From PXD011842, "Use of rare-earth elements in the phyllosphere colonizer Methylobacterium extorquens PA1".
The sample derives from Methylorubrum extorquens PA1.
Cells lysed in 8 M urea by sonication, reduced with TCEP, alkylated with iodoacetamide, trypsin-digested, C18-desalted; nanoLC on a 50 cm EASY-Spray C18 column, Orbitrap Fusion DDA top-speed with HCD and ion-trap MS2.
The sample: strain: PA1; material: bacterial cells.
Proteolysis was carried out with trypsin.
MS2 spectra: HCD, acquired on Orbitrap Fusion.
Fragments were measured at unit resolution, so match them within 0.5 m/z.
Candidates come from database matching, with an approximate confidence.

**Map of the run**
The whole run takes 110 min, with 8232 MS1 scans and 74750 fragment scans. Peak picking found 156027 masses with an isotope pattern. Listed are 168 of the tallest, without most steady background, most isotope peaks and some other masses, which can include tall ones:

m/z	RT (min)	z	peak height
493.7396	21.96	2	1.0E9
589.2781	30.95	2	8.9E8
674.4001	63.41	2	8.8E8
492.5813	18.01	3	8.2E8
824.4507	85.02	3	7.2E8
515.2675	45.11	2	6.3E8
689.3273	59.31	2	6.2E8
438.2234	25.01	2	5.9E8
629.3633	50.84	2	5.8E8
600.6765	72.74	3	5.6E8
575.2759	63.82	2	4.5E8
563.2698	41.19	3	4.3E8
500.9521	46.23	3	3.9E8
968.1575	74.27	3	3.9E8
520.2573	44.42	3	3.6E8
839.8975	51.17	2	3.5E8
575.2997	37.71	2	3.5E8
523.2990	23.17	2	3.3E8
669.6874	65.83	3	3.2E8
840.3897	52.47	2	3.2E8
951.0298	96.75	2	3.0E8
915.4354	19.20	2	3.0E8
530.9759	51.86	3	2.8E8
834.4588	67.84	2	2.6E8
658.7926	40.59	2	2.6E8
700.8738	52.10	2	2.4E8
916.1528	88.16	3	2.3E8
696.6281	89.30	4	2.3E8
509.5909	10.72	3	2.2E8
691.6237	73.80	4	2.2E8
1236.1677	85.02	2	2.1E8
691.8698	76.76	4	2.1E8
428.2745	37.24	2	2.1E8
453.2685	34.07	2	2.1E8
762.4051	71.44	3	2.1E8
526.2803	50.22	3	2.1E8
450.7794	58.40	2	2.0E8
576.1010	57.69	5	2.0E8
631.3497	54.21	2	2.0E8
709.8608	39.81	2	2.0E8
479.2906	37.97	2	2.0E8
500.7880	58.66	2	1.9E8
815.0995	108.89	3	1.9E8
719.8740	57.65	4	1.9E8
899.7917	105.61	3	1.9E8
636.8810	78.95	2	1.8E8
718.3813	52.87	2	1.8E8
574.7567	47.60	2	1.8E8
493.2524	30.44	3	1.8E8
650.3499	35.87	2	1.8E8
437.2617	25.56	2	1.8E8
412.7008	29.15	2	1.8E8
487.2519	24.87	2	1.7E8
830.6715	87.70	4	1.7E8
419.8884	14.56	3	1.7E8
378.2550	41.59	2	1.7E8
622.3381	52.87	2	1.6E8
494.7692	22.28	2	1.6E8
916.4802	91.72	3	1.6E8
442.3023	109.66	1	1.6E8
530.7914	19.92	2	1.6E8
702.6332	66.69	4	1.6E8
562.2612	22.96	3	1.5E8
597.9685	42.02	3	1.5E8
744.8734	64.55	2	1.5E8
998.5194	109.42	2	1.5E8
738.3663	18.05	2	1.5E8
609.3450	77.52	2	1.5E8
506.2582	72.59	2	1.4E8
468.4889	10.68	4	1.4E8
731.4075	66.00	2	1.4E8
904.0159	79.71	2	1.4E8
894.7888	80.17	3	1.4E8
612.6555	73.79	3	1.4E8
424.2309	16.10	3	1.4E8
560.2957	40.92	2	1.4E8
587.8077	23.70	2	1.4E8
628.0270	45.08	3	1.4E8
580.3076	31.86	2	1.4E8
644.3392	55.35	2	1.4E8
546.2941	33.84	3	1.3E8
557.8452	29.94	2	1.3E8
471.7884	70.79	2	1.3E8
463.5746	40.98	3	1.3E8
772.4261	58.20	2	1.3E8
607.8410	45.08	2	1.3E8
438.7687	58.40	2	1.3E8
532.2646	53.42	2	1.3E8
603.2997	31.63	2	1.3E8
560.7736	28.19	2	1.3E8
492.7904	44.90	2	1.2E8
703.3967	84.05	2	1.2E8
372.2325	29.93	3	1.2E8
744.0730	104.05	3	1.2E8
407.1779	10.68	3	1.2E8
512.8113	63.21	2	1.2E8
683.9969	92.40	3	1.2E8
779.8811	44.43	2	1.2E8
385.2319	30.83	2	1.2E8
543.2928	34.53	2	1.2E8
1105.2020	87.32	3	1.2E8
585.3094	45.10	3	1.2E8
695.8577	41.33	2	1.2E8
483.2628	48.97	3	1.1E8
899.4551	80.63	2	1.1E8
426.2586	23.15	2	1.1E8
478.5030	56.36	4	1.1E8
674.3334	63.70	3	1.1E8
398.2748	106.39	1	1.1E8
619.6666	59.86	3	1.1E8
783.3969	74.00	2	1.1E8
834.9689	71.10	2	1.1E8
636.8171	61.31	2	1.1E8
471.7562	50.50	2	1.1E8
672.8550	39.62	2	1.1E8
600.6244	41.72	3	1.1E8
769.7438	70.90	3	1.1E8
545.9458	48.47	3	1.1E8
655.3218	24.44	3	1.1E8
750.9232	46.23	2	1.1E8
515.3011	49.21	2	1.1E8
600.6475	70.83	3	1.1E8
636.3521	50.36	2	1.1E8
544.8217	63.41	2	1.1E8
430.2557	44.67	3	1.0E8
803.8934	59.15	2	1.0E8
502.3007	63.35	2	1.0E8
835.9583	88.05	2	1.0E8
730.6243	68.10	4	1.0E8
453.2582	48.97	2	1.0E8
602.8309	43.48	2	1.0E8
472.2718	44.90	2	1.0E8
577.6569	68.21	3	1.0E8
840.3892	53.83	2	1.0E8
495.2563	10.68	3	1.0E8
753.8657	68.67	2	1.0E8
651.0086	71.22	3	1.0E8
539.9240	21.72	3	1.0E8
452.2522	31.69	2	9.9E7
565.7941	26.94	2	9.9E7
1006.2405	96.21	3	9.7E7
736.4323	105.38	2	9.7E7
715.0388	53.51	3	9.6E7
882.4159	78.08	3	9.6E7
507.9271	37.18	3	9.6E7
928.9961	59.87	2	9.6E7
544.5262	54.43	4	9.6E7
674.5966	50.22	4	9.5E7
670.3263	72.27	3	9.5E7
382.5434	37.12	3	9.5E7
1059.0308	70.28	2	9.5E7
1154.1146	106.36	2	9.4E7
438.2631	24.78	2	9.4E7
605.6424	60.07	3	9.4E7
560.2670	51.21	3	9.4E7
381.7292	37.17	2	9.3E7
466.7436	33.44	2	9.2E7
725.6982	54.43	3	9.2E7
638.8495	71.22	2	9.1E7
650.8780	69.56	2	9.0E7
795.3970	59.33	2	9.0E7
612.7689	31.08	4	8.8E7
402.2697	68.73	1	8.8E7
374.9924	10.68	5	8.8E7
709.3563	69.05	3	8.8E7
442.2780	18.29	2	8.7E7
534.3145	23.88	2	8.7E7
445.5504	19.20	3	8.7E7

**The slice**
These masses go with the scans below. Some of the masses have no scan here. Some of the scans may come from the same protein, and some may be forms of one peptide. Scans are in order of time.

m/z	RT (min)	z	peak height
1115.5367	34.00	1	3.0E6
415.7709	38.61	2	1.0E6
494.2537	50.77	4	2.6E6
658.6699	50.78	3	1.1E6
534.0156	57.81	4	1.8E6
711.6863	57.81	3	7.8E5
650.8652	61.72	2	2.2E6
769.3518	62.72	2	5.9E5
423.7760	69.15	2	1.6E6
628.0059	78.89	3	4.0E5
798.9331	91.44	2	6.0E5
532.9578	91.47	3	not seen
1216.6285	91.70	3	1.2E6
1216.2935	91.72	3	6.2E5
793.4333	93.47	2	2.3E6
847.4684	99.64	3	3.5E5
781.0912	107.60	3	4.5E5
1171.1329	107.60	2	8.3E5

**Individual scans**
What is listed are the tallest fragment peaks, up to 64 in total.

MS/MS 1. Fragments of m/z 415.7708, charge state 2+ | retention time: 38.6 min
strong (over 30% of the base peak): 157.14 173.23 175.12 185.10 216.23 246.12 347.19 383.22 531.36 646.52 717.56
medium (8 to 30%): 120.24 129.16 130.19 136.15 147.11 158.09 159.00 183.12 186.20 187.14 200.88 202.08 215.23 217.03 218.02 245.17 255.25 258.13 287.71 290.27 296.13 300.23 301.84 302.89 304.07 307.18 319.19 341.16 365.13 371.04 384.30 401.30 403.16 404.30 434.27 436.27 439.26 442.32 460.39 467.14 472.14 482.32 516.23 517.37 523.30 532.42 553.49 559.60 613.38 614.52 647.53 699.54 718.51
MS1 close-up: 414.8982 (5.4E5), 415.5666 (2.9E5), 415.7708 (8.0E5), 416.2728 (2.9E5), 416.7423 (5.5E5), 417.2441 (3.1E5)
Peak assignments:
ion	m/z
a2	157.14
y6	646.52
y7	717.56
b2	185.10
y3	347.19
y2	246.12
y1-H2O	129.16
y4	460.39
y6 M+1	647.53
y1	147.11
y7 M+1	718.51
Sequence: IASVLTVK, probability 0.99
Source protein: LPS-assembly lipoprotein (TK0001_4413, A0A2N9AUK3, Methylorubrum extorquens)

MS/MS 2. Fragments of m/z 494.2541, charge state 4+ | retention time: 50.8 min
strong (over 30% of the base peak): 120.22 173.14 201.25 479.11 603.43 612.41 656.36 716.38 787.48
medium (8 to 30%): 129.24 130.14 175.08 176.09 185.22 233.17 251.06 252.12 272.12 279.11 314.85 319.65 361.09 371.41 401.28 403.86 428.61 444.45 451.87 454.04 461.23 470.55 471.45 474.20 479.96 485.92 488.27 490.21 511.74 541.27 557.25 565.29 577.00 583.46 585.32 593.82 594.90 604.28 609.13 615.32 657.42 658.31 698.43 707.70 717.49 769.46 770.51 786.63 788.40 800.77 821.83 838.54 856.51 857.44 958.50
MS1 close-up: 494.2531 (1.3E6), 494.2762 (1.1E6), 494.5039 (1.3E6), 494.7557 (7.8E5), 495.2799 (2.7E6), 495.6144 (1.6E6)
Peak assignments:
ion	m/z
immonium F	120.22
b6	656.36
y11 2+	603.43
y9 2+	479.11
a2	201.25
b7	769.46
b5	557.25
y8	856.51
b6 M+1	657.42
y5-H2O	565.29
b7 M+1	770.51
y6	698.43
y5	583.46
y8 M+1	857.44
Sequence: LDGRDVLFTTGTDEHGLK, probability 0.99
Source protein: Methionine--tRNA ligase (metG, A0A2N9AL13, Methylorubrum extorquens)

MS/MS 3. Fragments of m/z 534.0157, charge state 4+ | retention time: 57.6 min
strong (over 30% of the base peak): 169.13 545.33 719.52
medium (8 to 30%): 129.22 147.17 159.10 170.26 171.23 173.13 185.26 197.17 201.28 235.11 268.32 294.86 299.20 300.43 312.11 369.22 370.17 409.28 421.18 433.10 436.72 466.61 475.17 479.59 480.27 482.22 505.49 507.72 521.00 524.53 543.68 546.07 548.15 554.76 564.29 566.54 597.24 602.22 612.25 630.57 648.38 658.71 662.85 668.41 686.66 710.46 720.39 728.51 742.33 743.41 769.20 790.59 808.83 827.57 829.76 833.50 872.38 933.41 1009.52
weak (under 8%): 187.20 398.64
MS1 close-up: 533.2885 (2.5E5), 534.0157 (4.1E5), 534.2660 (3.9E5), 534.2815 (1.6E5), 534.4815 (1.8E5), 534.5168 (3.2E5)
Peak assignments:
ion	m/z
y12 2+	719.52
y14 3+	545.33
y10 2+	612.25
b4-H2O	369.22
y9 2+	554.76
y13 2+	769.20
b3-H2O	312.11
b6	597.24
y7	872.38
b5-H2O	482.22
y11 2+	662.85
y8	1009.52
Sequence: ESLGLPVLTDVHEAEHC[Carbamidomethyl]AR, probability 0.99
Source protein: 2-dehydro-3-deoxyphosphooctonate aldolase (kdsA, A0A2N9AR32, Methylorubrum extorquens)

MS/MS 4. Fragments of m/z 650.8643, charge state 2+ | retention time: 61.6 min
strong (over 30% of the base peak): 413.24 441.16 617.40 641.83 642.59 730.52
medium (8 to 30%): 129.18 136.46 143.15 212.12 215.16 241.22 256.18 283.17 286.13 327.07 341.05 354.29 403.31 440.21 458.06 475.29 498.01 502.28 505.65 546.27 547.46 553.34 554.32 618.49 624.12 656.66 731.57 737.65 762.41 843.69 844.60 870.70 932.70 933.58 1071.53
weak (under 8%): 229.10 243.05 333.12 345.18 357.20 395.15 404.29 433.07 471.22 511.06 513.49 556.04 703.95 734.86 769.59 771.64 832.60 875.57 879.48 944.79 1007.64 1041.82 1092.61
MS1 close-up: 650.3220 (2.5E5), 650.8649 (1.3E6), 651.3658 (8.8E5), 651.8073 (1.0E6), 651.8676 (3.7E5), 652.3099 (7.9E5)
Peak assignments:
ion	m/z
y8	730.52
y7	617.40
precursor-H2O 2+	641.83
b4-NH3	441.16
y9-H2O 2+	413.24
y7 M+1	618.49
b5-H2O	553.34
y9	843.69
y11	1071.53
y6	546.27
b4	458.06
y8 M+1	731.57
b4-H2O	440.21
y5	475.29
b2-H2O	212.12
b3-H2O	327.07
y2-NH3	215.16
b3	345.18
b9-H2O	879.48
y3	333.12
Sequence: QTDLLLAAAATGR, probability 0.99
Source protein: 2-dehydro-3-deoxyphosphooctonate aldolase (kdsA, A0A2N9AR32, Methylorubrum extorquens)

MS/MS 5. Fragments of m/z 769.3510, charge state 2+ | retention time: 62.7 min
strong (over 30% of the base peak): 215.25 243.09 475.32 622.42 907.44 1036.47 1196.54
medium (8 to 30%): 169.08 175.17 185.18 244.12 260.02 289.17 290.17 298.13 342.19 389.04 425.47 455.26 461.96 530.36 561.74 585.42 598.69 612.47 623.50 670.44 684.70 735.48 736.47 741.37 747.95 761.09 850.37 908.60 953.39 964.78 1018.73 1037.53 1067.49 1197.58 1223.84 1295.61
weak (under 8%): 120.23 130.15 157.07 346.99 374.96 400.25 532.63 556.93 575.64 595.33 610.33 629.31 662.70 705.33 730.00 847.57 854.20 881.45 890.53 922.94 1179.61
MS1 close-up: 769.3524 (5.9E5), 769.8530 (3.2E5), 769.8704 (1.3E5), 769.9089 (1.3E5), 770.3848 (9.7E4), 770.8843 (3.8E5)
Peak assignments:
ion	m/z
b2	243.09
y8	907.44
a2	215.25
y10	1196.54
y9	1036.47
y5	622.42
y4	475.32
y6	735.48
y10 2+	598.69
y2	289.17
y9 M+1	1037.53
y11	1295.61
b3	342.19
y8 M+1	908.60
y7	850.37
y6 M+1	736.47
y5 M+1	623.50
y1	175.17
y10 M+1	1197.58
y10-NH3	1179.61
y1-H2O	157.07
y3-H2O	400.25
y8-NH3	890.53
immonium F	120.23
Sequence: IEVC[Carbamidomethyl]EGDLFGENR, probability 0.99
Source protein: Fumarylacetoacetate hydrolase family protein (KEC54_12160, A0AAX3WP01, Methylorubrum extorquens)

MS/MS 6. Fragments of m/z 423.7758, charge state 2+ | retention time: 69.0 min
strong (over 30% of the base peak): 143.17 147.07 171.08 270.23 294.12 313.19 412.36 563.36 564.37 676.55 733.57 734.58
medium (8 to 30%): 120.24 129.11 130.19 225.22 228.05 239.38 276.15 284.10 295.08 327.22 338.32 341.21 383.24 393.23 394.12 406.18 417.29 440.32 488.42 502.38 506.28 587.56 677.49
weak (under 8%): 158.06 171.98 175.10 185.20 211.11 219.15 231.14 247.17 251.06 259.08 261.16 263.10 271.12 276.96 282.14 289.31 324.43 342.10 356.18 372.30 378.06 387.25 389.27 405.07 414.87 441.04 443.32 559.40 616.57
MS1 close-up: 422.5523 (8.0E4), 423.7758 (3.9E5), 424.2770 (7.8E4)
Peak assignments:
ion	m/z
y2	294.12
y5	563.36
y7	733.57
b2	171.08
a2	143.17
y1	147.07
y5 M+1	564.37
y6	676.55
y7 M+1	734.58
y3	393.23
y1-H2O	129.11
b3	284.10
b4	341.21
y2-H2O	276.15
y4	506.28
y6 M+1	677.49
y3 M+1	394.12
precursor-H2O 2+	414.87
y5 2+	282.14
Sequence: LGIGLVFK, probability 0.99
Source protein: 2-dehydro-3-deoxyphosphooctonate aldolase (kdsA, A0A2N9AR32, Methylorubrum extorquens)

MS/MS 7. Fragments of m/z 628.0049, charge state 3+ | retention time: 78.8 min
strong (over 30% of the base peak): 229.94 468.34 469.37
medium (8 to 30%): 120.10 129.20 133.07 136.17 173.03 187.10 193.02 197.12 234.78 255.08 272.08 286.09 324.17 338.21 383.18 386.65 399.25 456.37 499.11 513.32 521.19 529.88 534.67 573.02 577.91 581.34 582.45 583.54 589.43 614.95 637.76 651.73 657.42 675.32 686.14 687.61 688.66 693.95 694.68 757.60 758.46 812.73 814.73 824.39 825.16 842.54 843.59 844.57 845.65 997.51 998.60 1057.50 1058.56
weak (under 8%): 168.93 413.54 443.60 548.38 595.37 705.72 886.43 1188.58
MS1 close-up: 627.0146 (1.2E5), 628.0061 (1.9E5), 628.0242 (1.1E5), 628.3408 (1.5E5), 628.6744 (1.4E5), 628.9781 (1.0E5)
Peak assignments:
ion	m/z
y4	468.34
y4 M+1	469.37
y5	581.34
b2	286.09
b5 2+	338.21
b5	675.32
immonium F	120.10
b6 2+	386.65
y5 M+1	582.45
y2-NH3	255.08
y4 2+	234.78
y2	272.08
y6	694.68
b11 2+	651.73
y9	997.51
b9	1057.50
b7 2+	443.60
b10	1188.58
y7 2+	413.54
Sequence: ERQNFPIGDMLIPVPR, probability 0.99
Source protein: Fumarylacetoacetate hydrolase family protein (KEC54_12160, A0AAX3WP01, Methylorubrum extorquens)

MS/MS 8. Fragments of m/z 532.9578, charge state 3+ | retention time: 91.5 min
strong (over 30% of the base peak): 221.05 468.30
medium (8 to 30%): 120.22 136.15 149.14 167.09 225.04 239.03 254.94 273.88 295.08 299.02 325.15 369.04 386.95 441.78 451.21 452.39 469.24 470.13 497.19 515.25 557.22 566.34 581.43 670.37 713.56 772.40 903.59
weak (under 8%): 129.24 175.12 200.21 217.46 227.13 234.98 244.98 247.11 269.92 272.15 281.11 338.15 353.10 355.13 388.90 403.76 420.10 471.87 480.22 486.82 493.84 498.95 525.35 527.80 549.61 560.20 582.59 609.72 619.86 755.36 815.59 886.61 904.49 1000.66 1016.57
Against scan 7, the neutral mass is about 285.14 Da lighter. Shared peaks include that scan's y2, y4 and y5. Shifted by that mass: that scan's b9 to 772.40 (b7 here), b10 to 903.59 (b8 here).
Peak assignments:
ion	m/z
y4	468.30
b2-H2O	225.04
y4-NH3	451.21
immonium F	120.22
b7	772.40
y5	581.43
b8	903.59
b7 2+	386.95
y2	272.15
b9	1016.57
y5 M+1	582.59
y1	175.12
b8 M+1	904.49
Sequence: QNFPIGDMLIPVPR, probability 0.99
Source protein: Fumarylacetoacetate hydrolase family protein (KEC54_12160, A0AAX3WP01, Methylorubrum extorquens)

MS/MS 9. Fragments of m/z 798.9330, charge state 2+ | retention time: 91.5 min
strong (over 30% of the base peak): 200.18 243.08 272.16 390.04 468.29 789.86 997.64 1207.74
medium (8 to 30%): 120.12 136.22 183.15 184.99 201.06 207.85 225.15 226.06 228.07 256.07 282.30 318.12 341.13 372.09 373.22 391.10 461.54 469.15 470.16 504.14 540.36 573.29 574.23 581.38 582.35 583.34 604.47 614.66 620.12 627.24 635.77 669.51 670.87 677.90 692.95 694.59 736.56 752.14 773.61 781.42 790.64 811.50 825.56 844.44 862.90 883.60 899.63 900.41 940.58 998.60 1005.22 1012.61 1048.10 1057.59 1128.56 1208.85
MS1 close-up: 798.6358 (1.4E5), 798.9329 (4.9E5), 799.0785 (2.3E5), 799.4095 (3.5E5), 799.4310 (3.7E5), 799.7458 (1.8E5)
The same neutral mass as scan 8, in a different charge state and at about the same time. Shared peaks include that scan's y2, y4 and y5.
Peak assignments:
ion	m/z
y4	468.29
precursor-H2O 2+	789.86
y11	1207.74
b2	243.08
y9	997.64
b3	390.04
y2	272.16
y11 2+	604.47
immonium F	120.12
b2-H2O	225.15
y5	581.38
y11 M+1	1208.85
b3-NH3	373.22
b3-H2O	372.09
b5-NH3	583.34
y7	825.56
y6	694.59
y9 M+1	998.60
b3 M+1	391.10
b4-NH3	470.16
y8	940.58
y12 2+	677.90
Sequence: QNFPIGDMLIPVPR, probability 0.99
Source protein: Fumarylacetoacetate hydrolase family protein (KEC54_12160, A0AAX3WP01, Methylorubrum extorquens)

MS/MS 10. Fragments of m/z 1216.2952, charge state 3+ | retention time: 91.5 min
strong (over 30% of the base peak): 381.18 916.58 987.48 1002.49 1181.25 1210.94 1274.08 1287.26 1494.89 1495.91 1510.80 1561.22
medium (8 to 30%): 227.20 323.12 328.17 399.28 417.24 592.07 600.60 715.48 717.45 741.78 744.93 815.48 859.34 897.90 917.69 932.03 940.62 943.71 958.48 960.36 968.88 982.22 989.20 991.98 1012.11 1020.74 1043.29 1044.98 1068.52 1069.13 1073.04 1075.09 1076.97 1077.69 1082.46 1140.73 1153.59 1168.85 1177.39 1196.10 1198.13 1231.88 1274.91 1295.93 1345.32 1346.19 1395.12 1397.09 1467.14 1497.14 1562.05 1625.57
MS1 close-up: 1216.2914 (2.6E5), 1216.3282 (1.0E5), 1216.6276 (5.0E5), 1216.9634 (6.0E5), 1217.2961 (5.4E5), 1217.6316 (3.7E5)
Peak assignments:
ion	m/z
y14	1494.89
y8	916.58
y31 2+	1561.22
y14 M+1	1495.91
y9	987.48
y23 2+	1181.25
b26 2+	1274.08
b4-H2O	381.18
y8 M+1	917.69
y25 2+	1295.93
b21 2+	1020.74
b2	227.20
y26 2+	1345.32
y7 or b9	859.34
b3	328.17
b22 2+	1076.97
b10-H2O	940.62
y29 2+	1467.14
b10	958.48
b4	399.28
y24 2+	1231.88
y27 2+ or b29 2+	1395.12
b7	715.48
Sequence: PETAQTSGSVVQTGGVAFANHLPLALIAGPC[Carbamidomethyl]QLEGR, probability 0.90
Source protein: 2-dehydro-3-deoxyphosphooctonate aldolase (kdsA, A0A2N9AR32, Methylorubrum extorquens)

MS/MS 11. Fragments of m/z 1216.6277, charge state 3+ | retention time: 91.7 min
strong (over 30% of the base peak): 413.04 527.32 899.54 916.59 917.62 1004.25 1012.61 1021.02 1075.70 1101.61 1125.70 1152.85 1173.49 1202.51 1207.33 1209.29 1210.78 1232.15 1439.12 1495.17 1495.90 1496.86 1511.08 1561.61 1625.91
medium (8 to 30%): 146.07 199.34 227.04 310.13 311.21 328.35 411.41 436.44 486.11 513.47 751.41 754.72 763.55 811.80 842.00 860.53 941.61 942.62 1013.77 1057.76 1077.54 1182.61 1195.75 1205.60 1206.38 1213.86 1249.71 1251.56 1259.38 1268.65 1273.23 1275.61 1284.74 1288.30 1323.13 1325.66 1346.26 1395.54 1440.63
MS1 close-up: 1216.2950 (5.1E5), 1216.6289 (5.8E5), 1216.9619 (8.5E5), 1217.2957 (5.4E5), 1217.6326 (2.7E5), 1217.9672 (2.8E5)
Compared with scan 10, this peptide measures about 1.00 Da heavier. The peaks in common include scan 10's b2, b3, b21 2+, y8, y14, y24 2+ and y31 2+.
Peak assignments:
ion	m/z
precursor-H2O 3+	1210.78
y24 2+	1232.15
y14	1495.17
y30 2+	1511.08
y8	916.59
b21 2+	1021.02
y31 2+	1561.61
b5	527.32
y8 M+1	917.62
y28 2+	1439.12
b25-H2O 2+	1209.29
b3-H2O	310.13
y27 2+ or b29 2+	1395.54
b24 2+	1182.61
y11-H2O	1195.75
b2	227.04
b13-H2O	1268.65
b3	328.35
b14-H2O	1325.66
b22 2+	1077.54
b10-NH3	941.61
a2	199.34
y12	1284.74
b11	1057.76
y11	1213.86
Sequence: PETAQTSGSVVQTGGVAFAN[Deamidated]HLPLALIAGPC[Carbamidomethyl]QLEGR, probability 0.60; PETAQTSGSVVQTGGVAFANHLPLALIAGPC[Carbamidomethyl]Q[Deamidated]LEGR, probability 0.05
The doubt is over which residue is modified.
Source protein: 2-dehydro-3-deoxyphosphooctonate aldolase (kdsA, A0A2N9AR32, Methylorubrum extorquens), if the peptide is right

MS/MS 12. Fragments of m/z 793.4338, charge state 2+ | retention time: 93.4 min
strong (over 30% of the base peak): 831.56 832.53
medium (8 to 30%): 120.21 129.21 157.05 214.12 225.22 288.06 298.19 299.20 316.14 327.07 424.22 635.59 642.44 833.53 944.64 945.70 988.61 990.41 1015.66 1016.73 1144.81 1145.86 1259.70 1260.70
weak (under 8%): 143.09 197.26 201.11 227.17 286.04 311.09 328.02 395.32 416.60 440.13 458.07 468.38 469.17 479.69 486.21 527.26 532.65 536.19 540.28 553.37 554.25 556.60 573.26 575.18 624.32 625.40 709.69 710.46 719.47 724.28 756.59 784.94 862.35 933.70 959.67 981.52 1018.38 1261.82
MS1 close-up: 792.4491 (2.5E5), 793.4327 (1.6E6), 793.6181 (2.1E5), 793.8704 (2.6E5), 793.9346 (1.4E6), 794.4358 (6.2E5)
Peak assignments:
ion	m/z
y7	831.56
y8	944.64
b3	214.12
a2	129.21
y9	1015.66
y8 M+1	945.70
a4	299.20
y5	635.59
b2	157.05
y10	1144.81
immonium F	120.21
b5-H2O	424.22
y11	1259.70
b4	327.07
b7	642.44
y2	288.06
b7-H2O	624.32
b6-H2O	553.37
b10-H2O	933.70
Sequence: GVGLDEALPVFAEIR, probability 0.99
Source protein: 2-dehydro-3-deoxyphosphooctonate aldolase (kdsA, A0A2N9AR32, Methylorubrum extorquens)

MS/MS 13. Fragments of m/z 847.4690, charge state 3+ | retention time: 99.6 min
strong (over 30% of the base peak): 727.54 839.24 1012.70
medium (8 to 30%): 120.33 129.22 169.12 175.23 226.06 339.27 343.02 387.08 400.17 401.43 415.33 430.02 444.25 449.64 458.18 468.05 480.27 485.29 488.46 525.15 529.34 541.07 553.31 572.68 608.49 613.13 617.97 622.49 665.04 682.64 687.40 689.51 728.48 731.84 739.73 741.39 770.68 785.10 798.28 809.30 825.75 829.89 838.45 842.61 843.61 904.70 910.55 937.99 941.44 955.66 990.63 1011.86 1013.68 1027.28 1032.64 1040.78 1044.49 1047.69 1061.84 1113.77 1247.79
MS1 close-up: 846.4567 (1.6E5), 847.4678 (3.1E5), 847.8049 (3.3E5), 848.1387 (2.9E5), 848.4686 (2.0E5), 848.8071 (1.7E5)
Peak assignments:
ion	m/z
y7	727.54
y10	1012.70
y8	842.61
y9	955.66
b13 2+	622.49
y11	1113.77
y1	175.23
b7	689.51
b11	1047.69
y10 M+1	1013.68
y4	488.46
b10	990.63
b22 2+	1027.28
b3 2+	129.22
Sequence: AKGLDGFGPFGPVIATGLDPAALTVR, probability 0.99
Source protein: Fumarylacetoacetate hydrolase family protein (KEC54_12160, A0AAX3WP01, Methylorubrum extorquens)

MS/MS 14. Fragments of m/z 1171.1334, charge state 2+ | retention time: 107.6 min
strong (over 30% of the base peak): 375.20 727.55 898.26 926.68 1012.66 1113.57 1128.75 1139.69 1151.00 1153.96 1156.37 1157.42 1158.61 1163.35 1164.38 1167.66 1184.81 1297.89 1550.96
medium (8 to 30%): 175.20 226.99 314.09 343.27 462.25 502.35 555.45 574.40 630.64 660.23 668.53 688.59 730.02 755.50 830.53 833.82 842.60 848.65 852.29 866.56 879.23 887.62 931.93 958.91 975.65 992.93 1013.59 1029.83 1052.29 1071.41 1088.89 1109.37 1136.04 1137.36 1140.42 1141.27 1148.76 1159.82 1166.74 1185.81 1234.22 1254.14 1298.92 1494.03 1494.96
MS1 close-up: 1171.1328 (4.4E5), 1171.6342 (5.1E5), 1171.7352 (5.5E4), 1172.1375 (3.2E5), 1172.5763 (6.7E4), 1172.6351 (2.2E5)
Relative to scan 13, this peptide measures about 199.13 Da lighter. The peaks in common include that scan's y1, y7, y8, y10 and y11. Moved by the same mass: scan 13's b11 to 848.65 (b9 here).
Peak assignments:
ion	m/z
y7	727.55
y12	1184.81
y19 2+	926.68
y13	1297.89
y3	375.20
y18 2+	898.26
y16	1550.96
y11	1113.57
y10	1012.66
b12	1157.42
b12-H2O	1139.69
b12 M+1	1158.61
y8	842.60
y15 M+1	1494.96
y1	175.20
y15	1494.03
y12 M+1	1185.81
y10 M+1	1013.59
y12-H2O	1166.74
y6	630.64
a5	462.25
b9-H2O	830.53
b9	848.65
y13 M+1	1298.92
b4	343.27
Sequence: GLDGFGPFGPVIATGLDPAALTVR, probability 0.99
Source protein: Fumarylacetoacetate hydrolase family protein (KEC54_12160, A0AAX3WP01, Methylorubrum extorquens)

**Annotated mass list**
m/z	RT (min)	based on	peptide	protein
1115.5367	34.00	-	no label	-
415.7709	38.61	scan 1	IASVLTVK	LPS-assembly lipoprotein (A0A2N9AUK3)
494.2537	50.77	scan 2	LDGRDVLFTTGTDEHGLK	metG
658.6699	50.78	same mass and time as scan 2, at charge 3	LDGRDVLFTTGTDEHGLK	metG
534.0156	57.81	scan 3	ESLGLPVLTDVHEAEHC[Carbamidomethyl]AR	kdsA
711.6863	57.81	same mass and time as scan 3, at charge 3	ESLGLPVLTDVHEAEHC[Carbamidomethyl]AR	kdsA
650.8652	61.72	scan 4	QTDLLLAAAATGR	kdsA
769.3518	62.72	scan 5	IEVC[Carbamidomethyl]EGDLFGENR	Fumarylacetoacetate hydrolase family protein (A0AAX3WP01)
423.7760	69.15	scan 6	LGIGLVFK	kdsA
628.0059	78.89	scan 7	ERQNFPIGDMLIPVPR	Fumarylacetoacetate hydrolase family protein (A0AAX3WP01)
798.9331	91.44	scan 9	QNFPIGDMLIPVPR	Fumarylacetoacetate hydrolase family protein (A0AAX3WP01)
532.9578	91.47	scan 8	QNFPIGDMLIPVPR	Fumarylacetoacetate hydrolase family protein (A0AAX3WP01)
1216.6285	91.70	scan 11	PETAQTSGSVVQTGGVAFAN[Deamidated]HLPLALIAGPC[Carbamidomethyl]QLEGR (uncertain)	kdsA, if the peptide is right
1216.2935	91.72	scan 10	PETAQTSGSVVQTGGVAFANHLPLALIAGPC[Carbamidomethyl]QLEGR	kdsA
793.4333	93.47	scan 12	GVGLDEALPVFAEIR	kdsA
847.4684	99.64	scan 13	AKGLDGFGPFGPVIATGLDPAALTVR	Fumarylacetoacetate hydrolase family protein (A0AAX3WP01)
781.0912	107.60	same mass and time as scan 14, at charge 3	GLDGFGPFGPVIATGLDPAALTVR	Fumarylacetoacetate hydrolase family protein (A0AAX3WP01)
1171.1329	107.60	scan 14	GLDGFGPFGPVIATGLDPAALTVR	Fumarylacetoacetate hydrolase family protein (A0AAX3WP01)

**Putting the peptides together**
- Scans 3, 4, 6, 10 and 12: 5 peptides of 2-dehydro-3-deoxyphosphooctonate aldolase (kdsA, A0A2N9AR32, Methylorubrum extorquens). These scans cover residues 2-37, 54-61, 77-110 and 127-139 of its 312 residues. Scan 11 may belong here too.
- Scans 5, 7, 8, 9, 13 and 14: 5 peptides of Fumarylacetoacetate hydrolase family protein (KEC54_12160, A0AAX3WP01, Methylorubrum extorquens). These scans cover residues 23-35, 158-183 and 190-205 of its 254 residues.